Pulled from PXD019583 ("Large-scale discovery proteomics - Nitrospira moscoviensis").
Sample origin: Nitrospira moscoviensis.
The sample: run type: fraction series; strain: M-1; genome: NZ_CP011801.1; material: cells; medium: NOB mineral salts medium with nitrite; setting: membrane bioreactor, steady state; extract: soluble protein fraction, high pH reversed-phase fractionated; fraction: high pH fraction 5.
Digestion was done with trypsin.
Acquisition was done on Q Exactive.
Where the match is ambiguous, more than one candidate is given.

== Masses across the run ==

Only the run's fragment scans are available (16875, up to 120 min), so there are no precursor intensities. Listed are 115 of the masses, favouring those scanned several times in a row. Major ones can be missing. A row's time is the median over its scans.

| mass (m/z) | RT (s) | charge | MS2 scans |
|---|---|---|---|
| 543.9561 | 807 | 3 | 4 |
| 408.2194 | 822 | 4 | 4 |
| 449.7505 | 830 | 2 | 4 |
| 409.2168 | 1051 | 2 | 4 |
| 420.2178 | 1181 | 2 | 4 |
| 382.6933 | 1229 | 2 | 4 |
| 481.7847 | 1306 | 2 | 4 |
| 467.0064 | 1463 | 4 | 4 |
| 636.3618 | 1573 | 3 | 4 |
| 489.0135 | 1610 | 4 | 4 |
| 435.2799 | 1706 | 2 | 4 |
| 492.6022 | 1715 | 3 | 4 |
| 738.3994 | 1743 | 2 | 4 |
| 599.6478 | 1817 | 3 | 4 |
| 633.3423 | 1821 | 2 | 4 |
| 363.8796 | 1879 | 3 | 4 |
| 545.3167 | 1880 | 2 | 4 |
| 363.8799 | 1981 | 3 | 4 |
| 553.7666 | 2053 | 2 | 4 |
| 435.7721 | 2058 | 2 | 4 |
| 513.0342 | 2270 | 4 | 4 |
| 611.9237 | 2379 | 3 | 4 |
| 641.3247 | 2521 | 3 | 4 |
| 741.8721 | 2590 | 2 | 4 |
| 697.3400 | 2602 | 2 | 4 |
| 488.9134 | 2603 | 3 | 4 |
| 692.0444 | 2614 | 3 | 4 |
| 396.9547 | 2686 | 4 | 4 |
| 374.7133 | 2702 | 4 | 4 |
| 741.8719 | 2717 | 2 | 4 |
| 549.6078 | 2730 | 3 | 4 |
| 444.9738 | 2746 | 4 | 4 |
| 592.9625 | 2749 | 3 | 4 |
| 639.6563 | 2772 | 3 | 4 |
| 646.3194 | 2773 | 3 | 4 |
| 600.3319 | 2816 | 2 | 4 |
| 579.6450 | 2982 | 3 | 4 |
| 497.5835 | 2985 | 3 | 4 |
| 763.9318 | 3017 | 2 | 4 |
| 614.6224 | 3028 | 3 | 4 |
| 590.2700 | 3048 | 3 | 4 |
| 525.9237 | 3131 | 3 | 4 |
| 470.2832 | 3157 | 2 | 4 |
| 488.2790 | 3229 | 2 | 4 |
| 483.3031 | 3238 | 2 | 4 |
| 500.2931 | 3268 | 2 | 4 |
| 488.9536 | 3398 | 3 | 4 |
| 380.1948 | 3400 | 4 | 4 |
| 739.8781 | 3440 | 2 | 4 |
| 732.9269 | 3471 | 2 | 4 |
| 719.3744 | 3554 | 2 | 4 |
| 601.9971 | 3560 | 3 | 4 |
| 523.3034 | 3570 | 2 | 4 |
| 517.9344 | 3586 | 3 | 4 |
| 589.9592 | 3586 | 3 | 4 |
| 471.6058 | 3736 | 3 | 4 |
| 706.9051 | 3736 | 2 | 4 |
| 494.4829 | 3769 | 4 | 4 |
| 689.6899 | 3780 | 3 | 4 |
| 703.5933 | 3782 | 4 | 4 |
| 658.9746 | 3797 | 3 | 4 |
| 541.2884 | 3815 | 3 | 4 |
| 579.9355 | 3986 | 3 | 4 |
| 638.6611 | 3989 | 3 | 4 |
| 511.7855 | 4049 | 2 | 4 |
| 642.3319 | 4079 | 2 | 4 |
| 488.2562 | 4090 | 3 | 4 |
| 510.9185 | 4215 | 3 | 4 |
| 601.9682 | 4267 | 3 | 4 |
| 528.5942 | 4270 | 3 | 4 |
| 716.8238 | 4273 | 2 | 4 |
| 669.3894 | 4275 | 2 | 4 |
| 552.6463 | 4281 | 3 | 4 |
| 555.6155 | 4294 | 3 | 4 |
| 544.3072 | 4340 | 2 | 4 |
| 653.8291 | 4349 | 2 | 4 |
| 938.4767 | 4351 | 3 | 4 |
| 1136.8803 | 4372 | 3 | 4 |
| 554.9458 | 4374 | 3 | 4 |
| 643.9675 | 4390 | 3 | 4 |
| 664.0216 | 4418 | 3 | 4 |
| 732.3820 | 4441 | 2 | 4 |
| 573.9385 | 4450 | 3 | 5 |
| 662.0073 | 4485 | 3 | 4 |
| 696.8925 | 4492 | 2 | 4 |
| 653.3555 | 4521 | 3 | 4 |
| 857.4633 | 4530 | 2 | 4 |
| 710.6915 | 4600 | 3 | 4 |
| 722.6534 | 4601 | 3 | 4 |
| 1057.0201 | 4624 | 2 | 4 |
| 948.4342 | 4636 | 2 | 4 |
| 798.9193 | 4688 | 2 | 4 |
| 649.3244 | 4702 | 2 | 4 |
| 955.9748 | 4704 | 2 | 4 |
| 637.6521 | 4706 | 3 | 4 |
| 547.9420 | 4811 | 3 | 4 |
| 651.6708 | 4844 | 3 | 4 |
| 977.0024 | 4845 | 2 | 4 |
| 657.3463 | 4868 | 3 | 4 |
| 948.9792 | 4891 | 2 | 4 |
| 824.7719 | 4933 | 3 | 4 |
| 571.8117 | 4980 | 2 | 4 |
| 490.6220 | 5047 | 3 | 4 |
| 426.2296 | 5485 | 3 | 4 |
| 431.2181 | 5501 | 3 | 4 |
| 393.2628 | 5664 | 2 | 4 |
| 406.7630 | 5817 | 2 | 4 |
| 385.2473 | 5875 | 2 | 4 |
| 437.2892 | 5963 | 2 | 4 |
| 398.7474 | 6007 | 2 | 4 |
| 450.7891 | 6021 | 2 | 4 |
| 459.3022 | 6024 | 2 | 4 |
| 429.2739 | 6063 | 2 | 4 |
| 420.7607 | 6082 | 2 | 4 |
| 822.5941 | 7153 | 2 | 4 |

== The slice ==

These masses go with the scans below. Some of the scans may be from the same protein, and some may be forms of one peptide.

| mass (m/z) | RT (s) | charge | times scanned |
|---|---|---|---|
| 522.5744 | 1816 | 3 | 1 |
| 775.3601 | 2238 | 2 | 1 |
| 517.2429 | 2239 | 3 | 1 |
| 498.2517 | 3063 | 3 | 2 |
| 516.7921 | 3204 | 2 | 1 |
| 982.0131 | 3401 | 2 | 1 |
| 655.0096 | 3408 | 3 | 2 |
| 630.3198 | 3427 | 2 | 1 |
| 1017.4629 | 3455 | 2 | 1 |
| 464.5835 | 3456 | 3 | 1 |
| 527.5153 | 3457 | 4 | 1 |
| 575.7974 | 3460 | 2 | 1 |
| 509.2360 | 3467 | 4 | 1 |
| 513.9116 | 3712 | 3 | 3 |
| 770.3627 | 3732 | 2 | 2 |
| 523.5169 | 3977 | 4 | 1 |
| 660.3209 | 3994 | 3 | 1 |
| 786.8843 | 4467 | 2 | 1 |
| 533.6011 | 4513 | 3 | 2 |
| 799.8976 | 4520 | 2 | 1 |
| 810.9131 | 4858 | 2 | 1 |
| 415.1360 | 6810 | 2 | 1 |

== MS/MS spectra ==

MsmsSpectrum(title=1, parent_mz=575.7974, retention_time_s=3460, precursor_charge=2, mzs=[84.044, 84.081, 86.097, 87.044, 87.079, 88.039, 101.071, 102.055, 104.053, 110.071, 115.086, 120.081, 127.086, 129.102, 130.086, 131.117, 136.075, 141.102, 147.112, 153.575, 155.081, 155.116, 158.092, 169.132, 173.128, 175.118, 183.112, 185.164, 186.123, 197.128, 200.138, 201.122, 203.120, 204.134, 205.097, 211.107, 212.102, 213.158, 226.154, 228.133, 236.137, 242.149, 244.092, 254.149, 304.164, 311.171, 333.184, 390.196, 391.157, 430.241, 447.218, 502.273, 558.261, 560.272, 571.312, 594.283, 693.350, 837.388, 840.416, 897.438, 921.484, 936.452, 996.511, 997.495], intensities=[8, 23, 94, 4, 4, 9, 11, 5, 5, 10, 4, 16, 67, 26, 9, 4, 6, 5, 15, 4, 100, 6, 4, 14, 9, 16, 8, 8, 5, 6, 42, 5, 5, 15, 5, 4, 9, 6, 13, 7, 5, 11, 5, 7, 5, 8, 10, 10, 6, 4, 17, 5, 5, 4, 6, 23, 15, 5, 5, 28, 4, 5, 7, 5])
Ions assigned: immonium E-H2O 84.044 | immonium K-NH3 84.081 | immonium E 102.055 | immonium F 120.081 | a2 127.086 | y1-H2O 129.102 | y1-NH3 130.086 | y1 147.112 | b2 155.081 | PV-CO internal 169.132 | y2-H2O 186.123 | PV internal 197.128 | y2 204.134 | GF internal 205.097 | a3 226.154 | b3-H2O 236.137 | GGE internal 244.092 | b3 254.149 | VGF internal 304.164 | b4 311.171 | y4 390.196 | FGGE internal 391.157 | y5 447.218 | y6 594.283 | y7 693.350 | y8 840.416 | y9 897.438 | y10 996.511
Peptide: GPVGFVFGGEGK
Confidence: near certain
Protein: Putative TrmH family tRNA/rRNA methyltransferase YacO (yacO, A0A0K2GJM8)

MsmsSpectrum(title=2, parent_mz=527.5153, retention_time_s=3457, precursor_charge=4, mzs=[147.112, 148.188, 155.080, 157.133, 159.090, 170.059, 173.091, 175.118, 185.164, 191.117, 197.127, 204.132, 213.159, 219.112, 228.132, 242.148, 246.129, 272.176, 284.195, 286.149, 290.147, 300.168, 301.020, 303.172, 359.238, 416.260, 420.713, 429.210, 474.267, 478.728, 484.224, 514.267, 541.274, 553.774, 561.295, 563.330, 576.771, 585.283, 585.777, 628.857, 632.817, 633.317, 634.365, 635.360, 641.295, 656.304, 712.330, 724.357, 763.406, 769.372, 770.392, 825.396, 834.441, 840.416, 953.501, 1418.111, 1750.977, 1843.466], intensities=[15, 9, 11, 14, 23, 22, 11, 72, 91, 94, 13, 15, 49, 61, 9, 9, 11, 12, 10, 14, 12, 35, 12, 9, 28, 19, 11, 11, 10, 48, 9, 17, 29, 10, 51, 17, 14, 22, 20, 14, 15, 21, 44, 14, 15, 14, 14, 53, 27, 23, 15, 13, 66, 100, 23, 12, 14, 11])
Ions assigned: y1 175.118 | y3 359.238 | y4 474.267 | b8 2+ 478.728 | y5 561.295 | b10-NH3 2+ 576.771 | b10 2+ 585.283 | b11-H2O 2+ 632.817 | b11-NH3 2+ 633.317 | b5 641.295 | y6 724.357 | y7 825.396
Peptide: KM[Oxidation]IDHLSDVNLTYSDLAR
Confidence: very likely
Protein: UDP-N-acetylglucosamine 2-epimerase (NITMOv2_3487, A0A0K2GG94)

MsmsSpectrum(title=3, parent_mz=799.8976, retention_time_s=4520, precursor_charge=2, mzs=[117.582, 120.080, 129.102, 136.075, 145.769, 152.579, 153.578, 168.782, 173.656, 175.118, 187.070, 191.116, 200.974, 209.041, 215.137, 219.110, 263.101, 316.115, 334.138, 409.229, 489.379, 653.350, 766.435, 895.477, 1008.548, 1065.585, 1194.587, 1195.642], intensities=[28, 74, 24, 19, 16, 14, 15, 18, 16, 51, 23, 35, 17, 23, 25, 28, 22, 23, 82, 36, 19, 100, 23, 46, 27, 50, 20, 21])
Ions assigned: immonium F 120.080 | y1 175.118 | DA internal 187.070 | a2 191.116 | b2 219.110 | FD internal 263.101 | DAE internal 316.115 | b3 334.138 | y3 409.229 | y5 653.350 | y6 766.435 | y7 895.477 | y8 1008.548 | y9 1065.585
Peptide: AFDAEGIEIPFPHR
Confidence: near certain
Protein: Putative Small-conductance mechanosensitive ion channel (NITMOv2_3885, A0A0K2GI23)

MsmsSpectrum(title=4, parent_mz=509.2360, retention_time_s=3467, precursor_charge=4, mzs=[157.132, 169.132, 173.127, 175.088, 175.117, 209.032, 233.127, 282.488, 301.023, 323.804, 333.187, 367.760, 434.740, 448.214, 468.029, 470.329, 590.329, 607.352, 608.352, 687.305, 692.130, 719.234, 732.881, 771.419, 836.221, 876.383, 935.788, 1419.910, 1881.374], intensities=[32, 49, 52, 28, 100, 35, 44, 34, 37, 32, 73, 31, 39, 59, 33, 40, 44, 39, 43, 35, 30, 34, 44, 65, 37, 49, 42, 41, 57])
Ions assigned: y1 175.117 | y3 333.187 | y4 448.214 | y6-H2O 687.305 | y8 876.383
Peptide: EFLHSSSALWGNEQDSAR
Confidence: toss-up
Protein: Putative Response regulator with HD domain (NITMOv2_1447, A0A0K2GAG8), if the peptide is right

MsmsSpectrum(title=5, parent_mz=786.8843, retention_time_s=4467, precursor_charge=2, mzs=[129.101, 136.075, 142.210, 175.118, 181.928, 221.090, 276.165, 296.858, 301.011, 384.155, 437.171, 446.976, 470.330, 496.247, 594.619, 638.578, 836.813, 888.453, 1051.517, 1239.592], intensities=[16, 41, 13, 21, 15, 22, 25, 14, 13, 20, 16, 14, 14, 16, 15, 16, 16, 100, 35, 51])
Ions assigned: immonium Y 136.075 | y1 175.118 | b2 221.090 | y2 276.165 | y7 888.453 | y8 1051.517 | y10 1239.592
Peptide: YGISTYPIWSETR
Confidence: near certain
Protein: Putative Polysaccharide pyruvyl transferase (NITMOv2_3405, A0A0K2GGQ2)

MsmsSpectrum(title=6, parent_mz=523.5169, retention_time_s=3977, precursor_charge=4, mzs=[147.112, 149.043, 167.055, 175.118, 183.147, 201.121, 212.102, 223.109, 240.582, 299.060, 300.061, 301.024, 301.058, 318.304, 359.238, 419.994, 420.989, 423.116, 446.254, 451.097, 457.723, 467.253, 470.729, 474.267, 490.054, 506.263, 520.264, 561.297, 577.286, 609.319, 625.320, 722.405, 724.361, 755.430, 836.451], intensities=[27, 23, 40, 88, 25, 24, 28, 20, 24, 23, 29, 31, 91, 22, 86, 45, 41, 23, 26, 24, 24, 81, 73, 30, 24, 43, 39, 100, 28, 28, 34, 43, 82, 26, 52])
Relative to scan 2, this peptide measures about 15.99 Da lighter. The peaks in common include that scan's y1, y3, y4, y5 and y6. Shifted by that mass, divided by the ion's charge: that scan's b8 2+ to 470.729, b10 2+ to 577.286.
Ions assigned: y1 175.118 | y3 359.238 | b8 2+ 470.729 | y4 474.267 | b9 2+ 520.264 | y5 561.297 | b10 2+ 577.286 | y6 724.361
Peptide: KMIDHLSDVNLTYSDLAR
Confidence: near certain
Protein: UDP-N-acetylglucosamine 2-epimerase (NITMOv2_3487, A0A0K2GG94)

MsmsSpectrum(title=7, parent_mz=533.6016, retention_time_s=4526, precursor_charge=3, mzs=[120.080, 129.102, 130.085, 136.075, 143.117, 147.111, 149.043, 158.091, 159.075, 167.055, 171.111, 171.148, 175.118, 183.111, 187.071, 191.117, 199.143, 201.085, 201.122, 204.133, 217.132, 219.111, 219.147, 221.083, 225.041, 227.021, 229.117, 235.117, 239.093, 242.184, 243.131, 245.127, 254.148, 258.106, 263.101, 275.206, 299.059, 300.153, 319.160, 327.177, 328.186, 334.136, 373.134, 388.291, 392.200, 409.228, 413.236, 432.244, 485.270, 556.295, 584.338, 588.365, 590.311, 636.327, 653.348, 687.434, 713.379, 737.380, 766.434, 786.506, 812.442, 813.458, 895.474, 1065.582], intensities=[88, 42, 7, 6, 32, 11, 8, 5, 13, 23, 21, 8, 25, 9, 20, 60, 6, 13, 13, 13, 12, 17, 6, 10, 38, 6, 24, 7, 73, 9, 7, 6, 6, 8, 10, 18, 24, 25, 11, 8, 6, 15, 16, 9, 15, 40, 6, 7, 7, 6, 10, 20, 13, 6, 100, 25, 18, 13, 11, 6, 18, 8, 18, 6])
The same neutral mass as scan 3, at another charge and at about the same time. The peaks in common include that scan's b2, b3, y1, y3, y5, y6, y7 and y9.
Ions assigned: immonium F 120.080 | y1-NH3 158.091 | y1 175.118 | a2 191.117 | b2 219.111 | AEG internal 258.106 | EGI internal 300.153 | y5 2+ 327.177 | b3 334.136 | DAEG internal 373.134 | y3-NH3 392.200 | y3 409.228 | GIEI internal 413.236 | y4 556.295 | y5-NH3 636.327 | y5 653.348 | y6 766.434 | y7 895.474 | y9 1065.582
Peptide: AFDAEGIEIPFPHR
Confidence: near certain
Protein: Putative Small-conductance mechanosensitive ion channel (NITMOv2_3885, A0A0K2GI23)
Probable second peptide in the scan: GIDKAVEVVVAELKK (3+, m/z 533.32): y1 147.111 | b2 171.111 | y2 275.206 | y3 388.291 | b5 485.270 | b6 584.338 | y5 588.365 | y6 687.434 | b7 713.379 | y7 786.506 | b8 812.442

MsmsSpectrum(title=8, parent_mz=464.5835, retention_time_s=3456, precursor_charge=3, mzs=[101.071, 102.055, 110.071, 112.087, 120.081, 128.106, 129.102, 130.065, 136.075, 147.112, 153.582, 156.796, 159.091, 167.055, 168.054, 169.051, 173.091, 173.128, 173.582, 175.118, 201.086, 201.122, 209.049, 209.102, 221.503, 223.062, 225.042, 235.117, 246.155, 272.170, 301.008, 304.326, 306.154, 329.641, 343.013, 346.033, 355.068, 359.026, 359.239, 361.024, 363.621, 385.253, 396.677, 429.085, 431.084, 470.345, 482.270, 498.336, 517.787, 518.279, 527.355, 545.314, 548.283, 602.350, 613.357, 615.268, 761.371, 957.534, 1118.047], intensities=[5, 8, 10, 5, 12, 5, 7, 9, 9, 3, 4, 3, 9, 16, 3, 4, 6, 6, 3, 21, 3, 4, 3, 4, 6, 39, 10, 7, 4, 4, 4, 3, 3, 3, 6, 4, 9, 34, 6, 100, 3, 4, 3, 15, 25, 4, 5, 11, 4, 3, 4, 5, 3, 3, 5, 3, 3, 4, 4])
Ions assigned: immonium E 102.055 | immonium H 110.071 | immonium R-NH3 112.087 | immonium W 159.091 | a2 173.091 | y1 175.118 | b2 201.086 | y2 246.155 | y3 359.239 | y4 545.314 | y8 957.534
Peptide: AEPHALEVWIAR
Confidence: very likely
Protein: Putative Cytochrome c (NITMOv2_0573, A0A0K2G829)

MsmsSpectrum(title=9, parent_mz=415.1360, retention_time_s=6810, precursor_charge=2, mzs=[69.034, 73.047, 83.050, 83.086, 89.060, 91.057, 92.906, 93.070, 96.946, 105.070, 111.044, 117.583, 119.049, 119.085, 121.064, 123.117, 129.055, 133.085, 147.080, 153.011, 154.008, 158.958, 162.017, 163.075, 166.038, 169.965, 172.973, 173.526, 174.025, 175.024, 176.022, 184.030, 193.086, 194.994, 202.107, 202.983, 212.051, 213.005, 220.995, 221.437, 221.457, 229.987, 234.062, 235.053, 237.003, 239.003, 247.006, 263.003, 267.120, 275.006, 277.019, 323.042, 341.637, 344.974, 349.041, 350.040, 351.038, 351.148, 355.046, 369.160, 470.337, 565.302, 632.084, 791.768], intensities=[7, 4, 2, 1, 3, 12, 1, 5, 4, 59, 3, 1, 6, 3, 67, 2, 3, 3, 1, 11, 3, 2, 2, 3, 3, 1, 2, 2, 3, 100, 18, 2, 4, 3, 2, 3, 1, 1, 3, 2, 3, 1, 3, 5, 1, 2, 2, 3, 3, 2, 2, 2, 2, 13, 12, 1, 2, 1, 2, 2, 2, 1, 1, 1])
Ions assigned: no ion series assigned
Peptide: unidentified

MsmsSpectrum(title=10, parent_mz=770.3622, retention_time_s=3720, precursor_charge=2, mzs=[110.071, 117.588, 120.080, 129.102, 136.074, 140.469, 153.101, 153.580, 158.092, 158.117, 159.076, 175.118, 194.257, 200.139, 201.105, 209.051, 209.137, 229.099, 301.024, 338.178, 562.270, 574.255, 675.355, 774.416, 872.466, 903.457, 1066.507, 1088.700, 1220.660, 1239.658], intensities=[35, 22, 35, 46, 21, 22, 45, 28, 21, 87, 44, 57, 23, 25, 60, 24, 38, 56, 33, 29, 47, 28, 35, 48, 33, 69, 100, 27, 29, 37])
Ions assigned: immonium H 110.071 | immonium Y 136.074 | y1-NH3 158.092 | b2 159.076 | y1 175.118 | y2 338.178 | y4 562.270 | y5 675.355 | y6 774.416 | y7 903.457
Peptide: TGSPMYEVLSHYR
Confidence: near certain
Protein: UDP-N-acetylglucosamine 2-epimerase (NITMOv2_3487, A0A0K2GG94)

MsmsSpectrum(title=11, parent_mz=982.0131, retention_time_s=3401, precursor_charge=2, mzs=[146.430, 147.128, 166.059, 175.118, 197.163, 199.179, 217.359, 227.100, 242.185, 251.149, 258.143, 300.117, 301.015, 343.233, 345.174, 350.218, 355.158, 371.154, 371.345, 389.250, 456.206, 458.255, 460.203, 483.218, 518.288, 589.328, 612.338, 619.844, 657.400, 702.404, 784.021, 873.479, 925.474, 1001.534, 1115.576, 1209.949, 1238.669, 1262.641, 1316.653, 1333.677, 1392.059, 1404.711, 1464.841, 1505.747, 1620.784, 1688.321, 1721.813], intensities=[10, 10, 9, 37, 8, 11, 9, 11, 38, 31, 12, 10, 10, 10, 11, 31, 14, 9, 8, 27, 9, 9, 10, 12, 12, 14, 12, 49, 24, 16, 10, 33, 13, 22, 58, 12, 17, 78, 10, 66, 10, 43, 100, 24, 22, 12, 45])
Ions assigned: y1 175.118 | b2 242.185 | b3 343.233 | KTD internal 345.174 | y3 389.250 | b4 458.255 | y4 518.288 | y5 589.328 | b6-H2O 612.338 | y6 702.404 | y8 873.479 | y17 2+ 925.474 | y9 1001.534 | y10 1115.576 | y11 1262.641 | y12-NH3 1316.653 | y12 1333.677 | y13 1404.711 | y14 1505.747 | y15 1620.784 | y16 1721.813
Peptide: LKTDTAAFNQGNLAETLR
Confidence: near certain
Protein: Uncharacterized protein (NITMOv2_3174, A0A0K2GF39)

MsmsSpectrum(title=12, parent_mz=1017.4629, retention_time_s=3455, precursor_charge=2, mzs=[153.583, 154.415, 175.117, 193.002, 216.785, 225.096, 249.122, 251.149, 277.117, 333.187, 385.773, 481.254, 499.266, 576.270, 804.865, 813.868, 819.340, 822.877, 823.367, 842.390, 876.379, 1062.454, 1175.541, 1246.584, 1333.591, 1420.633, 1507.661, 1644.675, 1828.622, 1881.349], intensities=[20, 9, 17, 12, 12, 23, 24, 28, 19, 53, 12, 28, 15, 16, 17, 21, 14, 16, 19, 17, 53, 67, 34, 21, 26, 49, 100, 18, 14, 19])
Ions assigned: y1 175.117 | HS internal 225.096 | a2 249.122 | LH internal 251.149 | b2 277.117 | y3 333.187 | y5 576.270 | y15-H2O 2+ 813.868 | y7 819.340 | y15 2+ 822.877 | y8 876.379 | y9 1062.454 | y10 1175.541 | y11 1246.584 | y12 1333.591 | y13 1420.633 | y14 1507.661
Peptide: EFLHSSSALWGNEQDSAR
Confidence: near certain
Protein: Putative Response regulator with HD domain (NITMOv2_1447, A0A0K2GAG8)

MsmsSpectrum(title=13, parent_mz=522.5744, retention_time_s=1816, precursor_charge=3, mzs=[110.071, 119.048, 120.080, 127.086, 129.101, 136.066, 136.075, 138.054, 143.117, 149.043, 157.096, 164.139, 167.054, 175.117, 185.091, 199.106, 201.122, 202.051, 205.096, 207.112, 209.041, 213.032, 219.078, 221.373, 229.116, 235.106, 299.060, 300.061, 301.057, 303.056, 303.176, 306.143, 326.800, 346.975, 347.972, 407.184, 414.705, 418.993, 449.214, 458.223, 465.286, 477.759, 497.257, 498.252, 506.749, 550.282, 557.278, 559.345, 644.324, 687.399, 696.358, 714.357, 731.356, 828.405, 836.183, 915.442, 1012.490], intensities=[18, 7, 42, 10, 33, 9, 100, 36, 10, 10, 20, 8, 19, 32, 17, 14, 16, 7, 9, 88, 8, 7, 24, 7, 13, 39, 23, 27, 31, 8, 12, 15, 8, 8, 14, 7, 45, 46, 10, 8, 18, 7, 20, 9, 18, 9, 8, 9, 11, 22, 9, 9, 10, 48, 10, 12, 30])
Ions assigned: immonium H 110.071 | immonium F 120.080 | immonium Y 136.075 | PS-CO internal 157.096 | y1 175.117 | PS internal 185.091 | TP internal 199.106 | FG internal 205.096 | a2 207.112 | AM[Oxidation] internal 219.078 | b2 235.106 | y2 303.176 | b3 306.143 | y7 2+ 414.705 | y8-H2O 2+ 449.214 | y8 2+ 458.223 | y4 497.257 | y9 2+ 506.749 | y10 2+ 557.278 | y5 644.324 | y6 731.356 | y7 828.405 | y8 915.442 | y9 1012.490
Peptide: AYAM[Oxidation]TPSPSFGHQR
Confidence: near certain
Protein: Putative restriction endonuclease domain-containing protein (NITMOv2_3523, A0A0K2GG39)

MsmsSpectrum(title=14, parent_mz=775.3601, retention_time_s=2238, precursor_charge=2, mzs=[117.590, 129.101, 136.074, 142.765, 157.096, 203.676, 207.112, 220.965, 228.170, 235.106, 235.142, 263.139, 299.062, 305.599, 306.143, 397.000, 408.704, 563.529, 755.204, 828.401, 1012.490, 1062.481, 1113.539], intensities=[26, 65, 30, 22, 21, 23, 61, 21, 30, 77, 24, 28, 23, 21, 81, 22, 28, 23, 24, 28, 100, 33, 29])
Against scan 13, the neutral mass is about 16.00 Da lighter. Shared peaks include scan 13's b2, b3, y7 and y9.
Ions assigned: immonium Y 136.074 | a2 207.112 | b2 235.106 | b3 306.143 | y7 828.401 | y9 1012.490 | y10 1113.539
Peptide: AYAMTPSPSFGHQR
Confidence: very likely
Protein: Putative restriction endonuclease domain-containing protein (NITMOv2_3523, A0A0K2GG39)

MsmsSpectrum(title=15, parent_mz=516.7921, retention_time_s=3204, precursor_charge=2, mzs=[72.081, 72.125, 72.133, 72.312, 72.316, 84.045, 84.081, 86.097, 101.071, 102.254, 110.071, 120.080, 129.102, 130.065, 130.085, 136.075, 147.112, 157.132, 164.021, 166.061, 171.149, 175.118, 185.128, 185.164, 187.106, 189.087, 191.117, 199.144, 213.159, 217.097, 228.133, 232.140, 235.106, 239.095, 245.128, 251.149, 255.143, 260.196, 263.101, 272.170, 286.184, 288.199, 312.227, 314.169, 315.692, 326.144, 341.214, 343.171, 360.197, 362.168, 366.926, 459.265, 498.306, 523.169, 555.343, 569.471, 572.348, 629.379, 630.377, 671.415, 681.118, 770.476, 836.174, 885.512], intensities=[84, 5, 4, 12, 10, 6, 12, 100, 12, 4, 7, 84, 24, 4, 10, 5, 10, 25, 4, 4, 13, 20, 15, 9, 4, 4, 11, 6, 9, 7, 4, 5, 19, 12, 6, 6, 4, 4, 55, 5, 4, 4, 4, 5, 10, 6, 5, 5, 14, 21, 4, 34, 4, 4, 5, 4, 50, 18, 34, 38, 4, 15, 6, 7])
Ions assigned: immonium V 72.081 | immonium Q-NH3 84.045 | immonium L/I 86.097 | immonium Q 101.071 | immonium F 120.080 | VV-CO internal 171.149 | y1 175.118 | VL-CO internal 185.164 | VV internal 199.144 | VL internal 213.159 | VQ internal 228.133 | y2 232.140 | a2 235.106 | b2 263.101 | VVL internal 312.227 | DVV internal 314.169 | LVQ internal 341.214 | y3-NH3 343.171 | y3 360.197 | b3 362.168 | y4 459.265 | y5 572.348 | y6 671.415 | y7 770.476 | y8 885.512
Peptide: FDVVLVQGR
Confidence: near certain
Protein: UPF0102 protein NITMOv2_3562 (NITMOv2_3562, A0A0K2GGJ5)

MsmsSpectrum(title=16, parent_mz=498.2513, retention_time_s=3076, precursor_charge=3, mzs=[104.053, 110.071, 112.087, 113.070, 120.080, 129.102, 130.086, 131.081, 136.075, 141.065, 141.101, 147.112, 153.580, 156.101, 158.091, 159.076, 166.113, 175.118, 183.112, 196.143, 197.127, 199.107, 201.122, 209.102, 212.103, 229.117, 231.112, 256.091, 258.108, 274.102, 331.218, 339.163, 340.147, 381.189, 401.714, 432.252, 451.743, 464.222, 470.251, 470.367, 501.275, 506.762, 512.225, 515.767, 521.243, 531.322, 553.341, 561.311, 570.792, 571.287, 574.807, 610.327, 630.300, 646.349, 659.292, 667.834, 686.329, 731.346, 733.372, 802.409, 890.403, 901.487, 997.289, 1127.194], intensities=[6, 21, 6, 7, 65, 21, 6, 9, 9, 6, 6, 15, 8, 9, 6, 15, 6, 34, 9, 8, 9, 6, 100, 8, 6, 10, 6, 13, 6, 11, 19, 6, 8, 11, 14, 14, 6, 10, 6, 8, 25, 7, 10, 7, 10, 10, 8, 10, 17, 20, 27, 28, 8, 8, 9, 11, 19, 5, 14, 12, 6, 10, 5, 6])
Ions assigned: immonium R-NH3 112.087 | immonium F 120.080 | a2 131.081 | b2-H2O 141.065 | y1-NH3 158.091 | b2 159.076 | y2 2+ 166.113 | y1 175.118 | b3-H2O 256.091 | b3 274.102 | y2 331.218 | y10 2+ 501.275 | y11 2+ 574.807 | y12 2+ 610.327 | y13 2+ 667.834
Peptide: ASDAFGGALSAVDRR
Confidence: very likely
Protein: UPF0102 protein NITMOv2_3562 (NITMOv2_3562, A0A0K2GGJ5)

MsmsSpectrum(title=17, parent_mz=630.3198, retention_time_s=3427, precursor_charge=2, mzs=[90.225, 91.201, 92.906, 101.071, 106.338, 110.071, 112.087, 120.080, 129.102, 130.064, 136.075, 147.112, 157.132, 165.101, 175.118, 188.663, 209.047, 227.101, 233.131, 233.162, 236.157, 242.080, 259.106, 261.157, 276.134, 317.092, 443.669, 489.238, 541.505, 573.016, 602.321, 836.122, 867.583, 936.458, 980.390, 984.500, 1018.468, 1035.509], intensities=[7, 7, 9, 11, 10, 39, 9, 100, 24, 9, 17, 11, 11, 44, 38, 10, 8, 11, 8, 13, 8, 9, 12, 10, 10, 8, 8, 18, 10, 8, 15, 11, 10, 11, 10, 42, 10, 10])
Ions assigned: immonium Q 101.071 | immonium R-NH3 112.087 | immonium F 120.080 | y1 175.118 | b2-NH3 259.106 | b2 276.134 | y5 489.238 | y6 602.321 | y10 984.500
Peptide: FQGPDLLGAGER
Confidence: very likely
Protein: Putative restriction endonuclease domain-containing protein (NITMOv2_3523, A0A0K2GG39)

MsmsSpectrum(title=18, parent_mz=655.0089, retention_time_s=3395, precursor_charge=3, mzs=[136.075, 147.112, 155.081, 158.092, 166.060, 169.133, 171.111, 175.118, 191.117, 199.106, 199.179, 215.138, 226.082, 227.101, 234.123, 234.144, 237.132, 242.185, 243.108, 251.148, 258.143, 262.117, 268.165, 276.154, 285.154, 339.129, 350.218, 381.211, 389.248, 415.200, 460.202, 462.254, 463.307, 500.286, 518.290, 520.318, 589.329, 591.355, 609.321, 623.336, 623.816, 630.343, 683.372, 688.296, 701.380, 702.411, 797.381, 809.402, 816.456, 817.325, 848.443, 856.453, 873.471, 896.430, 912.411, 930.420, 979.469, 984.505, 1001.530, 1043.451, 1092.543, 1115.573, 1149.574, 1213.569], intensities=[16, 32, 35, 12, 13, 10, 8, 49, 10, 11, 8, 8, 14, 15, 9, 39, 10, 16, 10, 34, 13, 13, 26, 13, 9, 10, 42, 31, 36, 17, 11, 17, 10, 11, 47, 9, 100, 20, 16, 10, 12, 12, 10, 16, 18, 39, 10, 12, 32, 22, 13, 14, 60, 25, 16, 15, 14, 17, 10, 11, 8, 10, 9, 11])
The same neutral mass as scan 11, in a different charge state and at about the same time. Recurring here: that scan's y1, y3, y4, y5, y6, y8, y9 and y10.
Ions assigned: y1-NH3 158.092 | y1 175.118 | TL internal 215.138 | FN-CO internal 234.123 | b2 242.185 | NQ internal 243.108 | FN internal 262.117 | GNL internal 285.154 | y3 389.248 | y4-H2O 500.286 | y4 518.290 | y5 589.329 | b6 630.343 | b7-H2O 683.372 | b7 701.380 | y6 702.411 | y7 816.456 | b8 848.443 | y8-NH3 856.453 | y8 873.471 | y9-NH3 984.505 | y9 1001.530 | y10 1115.573
Peptide: LKTDTAAFNQGNLAETLR
Confidence: near certain
Protein: Uncharacterized protein (NITMOv2_3174, A0A0K2GF39)

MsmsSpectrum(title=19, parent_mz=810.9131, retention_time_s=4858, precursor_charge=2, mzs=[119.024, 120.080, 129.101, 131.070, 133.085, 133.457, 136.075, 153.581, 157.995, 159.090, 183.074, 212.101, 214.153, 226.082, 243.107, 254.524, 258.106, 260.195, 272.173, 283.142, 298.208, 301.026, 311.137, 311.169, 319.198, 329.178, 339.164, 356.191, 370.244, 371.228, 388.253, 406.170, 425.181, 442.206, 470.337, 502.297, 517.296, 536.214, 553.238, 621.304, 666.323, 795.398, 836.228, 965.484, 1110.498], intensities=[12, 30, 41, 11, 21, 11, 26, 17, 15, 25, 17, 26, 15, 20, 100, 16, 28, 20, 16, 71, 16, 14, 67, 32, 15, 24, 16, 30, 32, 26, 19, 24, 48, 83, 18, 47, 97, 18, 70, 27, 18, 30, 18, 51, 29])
Ions assigned: y1-H2O 129.101 | immonium Y 136.075 | immonium W 159.090 | b2-H2O 183.074 | b3 258.106 | y3 319.198 | b4-H2O 339.164 | y5 517.296 | y9 965.484
Peptide: EAGVWIYGLDPTATK
Confidence: very likely
Protein: Putative TrmH family tRNA/rRNA methyltransferase YacO (yacO, A0A0K2GJM8)

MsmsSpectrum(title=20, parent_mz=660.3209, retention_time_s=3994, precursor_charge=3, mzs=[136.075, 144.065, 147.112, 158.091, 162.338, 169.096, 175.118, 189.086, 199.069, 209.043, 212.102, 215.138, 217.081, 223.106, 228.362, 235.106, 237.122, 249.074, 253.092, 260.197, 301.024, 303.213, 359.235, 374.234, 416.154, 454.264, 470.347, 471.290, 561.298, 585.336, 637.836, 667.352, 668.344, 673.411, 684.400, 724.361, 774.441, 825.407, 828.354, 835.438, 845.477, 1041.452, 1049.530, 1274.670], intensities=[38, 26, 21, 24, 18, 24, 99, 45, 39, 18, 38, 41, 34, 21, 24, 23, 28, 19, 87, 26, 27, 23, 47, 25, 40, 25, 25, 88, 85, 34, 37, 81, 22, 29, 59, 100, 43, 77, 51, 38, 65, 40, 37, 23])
Compared with scan 2, this peptide measures about 128.09 Da lighter. Shared peaks include scan 2's y1, y3, y5, y6 and y7.
Ions assigned: immonium Y 136.075 | y1-NH3 158.091 | y1 175.118 | y3 359.235 | y5 561.298 | y6 724.361 | y7 825.407 | b7 828.354 | b9 1041.452
Peptide: M[Oxidation]IDHLSDVNLTYSDLAR
Confidence: very likely
Protein: UDP-N-acetylglucosamine 2-epimerase (NITMOv2_3487, A0A0K2GG94)

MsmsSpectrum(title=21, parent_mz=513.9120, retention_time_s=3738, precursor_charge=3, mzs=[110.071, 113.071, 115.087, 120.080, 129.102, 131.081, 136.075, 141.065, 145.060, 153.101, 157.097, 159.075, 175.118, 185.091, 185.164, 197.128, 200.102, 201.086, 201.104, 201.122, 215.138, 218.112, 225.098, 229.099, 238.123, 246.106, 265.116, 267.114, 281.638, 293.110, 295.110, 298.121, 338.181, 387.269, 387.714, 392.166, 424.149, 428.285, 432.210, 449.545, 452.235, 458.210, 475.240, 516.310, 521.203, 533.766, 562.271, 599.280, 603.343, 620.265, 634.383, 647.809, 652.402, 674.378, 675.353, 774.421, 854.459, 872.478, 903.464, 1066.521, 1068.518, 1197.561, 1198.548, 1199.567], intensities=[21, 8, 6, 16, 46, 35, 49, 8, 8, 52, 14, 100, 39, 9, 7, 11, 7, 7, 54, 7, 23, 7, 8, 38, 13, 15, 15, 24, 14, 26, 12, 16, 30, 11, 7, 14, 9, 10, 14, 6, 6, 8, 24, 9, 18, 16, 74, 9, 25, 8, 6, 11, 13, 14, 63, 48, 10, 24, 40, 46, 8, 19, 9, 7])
The same neutral mass as scan 10, at another charge and at about the same time. Recurring here: scan 10's b2, y1, y2, y4, y5, y6 and y7.
Ions assigned: immonium H 110.071 | a2 131.081 | immonium Y 136.075 | b2-H2O 141.065 | GS internal 145.060 | SP-CO internal 157.097 | b2 159.075 | y1 175.118 | SP internal 185.091 | PM-CO internal 201.104 | LS internal 201.122 | a3 218.112 | SH internal 225.098 | PM internal 229.099 | y3 2+ 238.123 | b3 246.106 | YE-CO internal 265.116 | MY-CO internal 267.114 | y4 2+ 281.638 | YE internal 293.110 | MY internal 295.110 | y2 338.181 | y6 2+ 387.714 | MYE internal 424.149 | y10 3+ 432.210 | y7 2+ 452.235 | y3-NH3 458.210 | y3 475.240 | PMYE internal 521.203 | y8 2+ 533.766 | y4 562.271 | y9 2+ 599.280 | y10 2+ 647.809 | y5 675.353 | y6 774.421 | y7 903.464 | y8 1066.521 | y9 1197.561
Peptide: TGSPMYEVLSHYR
Confidence: near certain
Protein: UDP-N-acetylglucosamine 2-epimerase (NITMOv2_3487, A0A0K2GG94)
Probable second peptide in the scan: ELSVKLPTASEVIR (3+, m/z 514.63): y3 387.269 | y4 516.310 | y5 603.343 | y6 674.378 | y8 872.478

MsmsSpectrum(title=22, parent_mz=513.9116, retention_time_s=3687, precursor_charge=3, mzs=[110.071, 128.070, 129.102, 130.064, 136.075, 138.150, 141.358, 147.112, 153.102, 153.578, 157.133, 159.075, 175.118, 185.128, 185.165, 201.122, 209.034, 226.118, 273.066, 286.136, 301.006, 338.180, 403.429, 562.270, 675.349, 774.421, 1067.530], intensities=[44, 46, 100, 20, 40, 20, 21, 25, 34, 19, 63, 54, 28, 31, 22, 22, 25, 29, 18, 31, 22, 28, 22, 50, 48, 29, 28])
The same precursor as scan 21. The peaks in common include that scan's b2, y1, y2, y4, y5 and y6.
Ions assigned: immonium H 110.071 | immonium Y 136.075 | b2 159.075 | y1 175.118 | y2 338.180 | y4 562.270 | y5 675.349 | y6 774.421
Peptide: TGSPMYEVLSHYR
Confidence: near certain
Protein: UDP-N-acetylglucosamine 2-epimerase (NITMOv2_3487, A0A0K2GG94)

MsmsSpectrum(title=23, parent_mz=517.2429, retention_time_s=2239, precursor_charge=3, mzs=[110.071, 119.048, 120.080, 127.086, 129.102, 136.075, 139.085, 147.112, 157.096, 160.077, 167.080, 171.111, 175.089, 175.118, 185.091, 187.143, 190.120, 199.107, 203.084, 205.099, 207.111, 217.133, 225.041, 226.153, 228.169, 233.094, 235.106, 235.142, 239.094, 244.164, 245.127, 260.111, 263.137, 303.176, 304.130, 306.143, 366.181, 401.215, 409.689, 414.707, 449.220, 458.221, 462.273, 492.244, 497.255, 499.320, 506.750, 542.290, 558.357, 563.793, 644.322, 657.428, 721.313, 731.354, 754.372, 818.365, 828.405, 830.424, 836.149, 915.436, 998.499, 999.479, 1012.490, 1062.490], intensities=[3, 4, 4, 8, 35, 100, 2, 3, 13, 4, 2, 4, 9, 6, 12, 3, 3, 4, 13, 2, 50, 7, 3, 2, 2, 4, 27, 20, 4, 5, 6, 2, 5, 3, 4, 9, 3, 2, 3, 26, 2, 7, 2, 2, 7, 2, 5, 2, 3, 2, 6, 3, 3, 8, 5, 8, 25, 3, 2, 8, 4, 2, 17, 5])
The same neutral mass as scan 14, at another charge and at about the same time. Recurring here: that scan's b2, b3, y7 and y9.
Ions assigned: immonium H 110.071 | immonium F 120.080 | immonium Y 136.075 | PS-CO internal 157.096 | PS-H2O internal 167.080 | TP-CO internal 171.111 | AM-CO internal 175.089 | y1 175.118 | PS internal 185.091 | TP internal 199.107 | AM internal 203.084 | MT-CO internal 205.099 | a2 207.111 | MT internal 233.094 | b2 235.106 | y2 303.176 | AMT internal 304.130 | b3 306.143 | y6 2+ 366.181 | y7 2+ 414.707 | y8-H2O 2+ 449.220 | y8 2+ 458.221 | y4 497.255 | y9 2+ 506.750 | y5 644.322 | y6 731.354 | y7 828.405 | y8 915.436 | y9 1012.490
Peptide: AYAMTPSPSFGHQR
Confidence: near certain
Protein: Putative restriction endonuclease domain-containing protein (NITMOv2_3523, A0A0K2GG39)

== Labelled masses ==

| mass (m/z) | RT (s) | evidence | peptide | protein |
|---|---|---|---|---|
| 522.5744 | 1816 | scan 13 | AYAM[Oxidation]TPSPSFGHQR | Putative restriction endonuclease domain-containing protein (A0A0K2GG39) |
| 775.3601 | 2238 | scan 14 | AYAMTPSPSFGHQR | Putative restriction endonuclease domain-containing protein (A0A0K2GG39) |
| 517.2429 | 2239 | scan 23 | AYAMTPSPSFGHQR | Putative restriction endonuclease domain-containing protein (A0A0K2GG39) |
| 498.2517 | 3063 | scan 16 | ASDAFGGALSAVDRR | UPF0102 protein NITMOv2_3562 (A0A0K2GGJ5) |
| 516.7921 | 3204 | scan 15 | FDVVLVQGR | UPF0102 protein NITMOv2_3562 (A0A0K2GGJ5) |
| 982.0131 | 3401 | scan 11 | LKTDTAAFNQGNLAETLR | Uncharacterized protein (A0A0K2GF39) |
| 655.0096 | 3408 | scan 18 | LKTDTAAFNQGNLAETLR | Uncharacterized protein (A0A0K2GF39) |
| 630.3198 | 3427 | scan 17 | FQGPDLLGAGER | Putative restriction endonuclease domain-containing protein (A0A0K2GG39) |
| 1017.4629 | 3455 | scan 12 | EFLHSSSALWGNEQDSAR | Putative Response regulator with HD domain (A0A0K2GAG8) |
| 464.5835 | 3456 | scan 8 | AEPHALEVWIAR | Putative Cytochrome c (A0A0K2G829) |
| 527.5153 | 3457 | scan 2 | KM[Oxidation]IDHLSDVNLTYSDLAR | UDP-N-acetylglucosamine 2-epimerase (A0A0K2GG94) |
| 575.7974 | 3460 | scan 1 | GPVGFVFGGEGK | yacO |
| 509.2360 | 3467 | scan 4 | EFLHSSSALWGNEQDSAR (uncertain) | Putative Response regulator with HD domain (A0A0K2GAG8), if the peptide is right |
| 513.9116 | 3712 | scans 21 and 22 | TGSPMYEVLSHYR | UDP-N-acetylglucosamine 2-epimerase (A0A0K2GG94) |
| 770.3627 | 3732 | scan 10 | TGSPMYEVLSHYR | UDP-N-acetylglucosamine 2-epimerase (A0A0K2GG94) |
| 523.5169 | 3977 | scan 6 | KMIDHLSDVNLTYSDLAR | UDP-N-acetylglucosamine 2-epimerase (A0A0K2GG94) |
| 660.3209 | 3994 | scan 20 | M[Oxidation]IDHLSDVNLTYSDLAR | UDP-N-acetylglucosamine 2-epimerase (A0A0K2GG94) |
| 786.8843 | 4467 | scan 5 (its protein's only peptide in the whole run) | YGISTYPIWSETR | Putative Polysaccharide pyruvyl transferase (A0A0K2GGQ2) (rests on one peptide) |
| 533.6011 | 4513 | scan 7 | AFDAEGIEIPFPHR | Putative Small-conductance mechanosensitive ion channel (A0A0K2GI23) |
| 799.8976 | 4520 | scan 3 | AFDAEGIEIPFPHR | Putative Small-conductance mechanosensitive ion channel (A0A0K2GI23) |
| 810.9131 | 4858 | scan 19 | EAGVWIYGLDPTATK | yacO |
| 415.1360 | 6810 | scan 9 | not assigned | - |

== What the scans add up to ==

- Scans 1 and 19: 2 peptides of Putative TrmH family tRNA/rRNA methyltransferase YacO (yacO, A0A0K2GJM8). These scans cover residues 173-187 and 196-207 of its 256 residues.
- Scans 2, 6, 10, 20, 21 and 22: 3 peptides of UDP-N-acetylglucosamine 2-epimerase (NITMOv2_3487, A0A0K2GG94). These scans cover residues 136-153 and 169-181 of its 376 residues.
- Scans 13, 14, 17 and 23: 2 peptides of Putative restriction endonuclease domain-containing protein (NITMOv2_3523, A0A0K2GG39). These scans cover residues 34-47 and 154-165 of its 197 residues.
- Scans 15 and 16: 2 peptides of UPF0102 protein NITMOv2_3562 (NITMOv2_3562, A0A0K2GGJ5). These scans cover residues 64-78 and 103-111 of its 133 residues.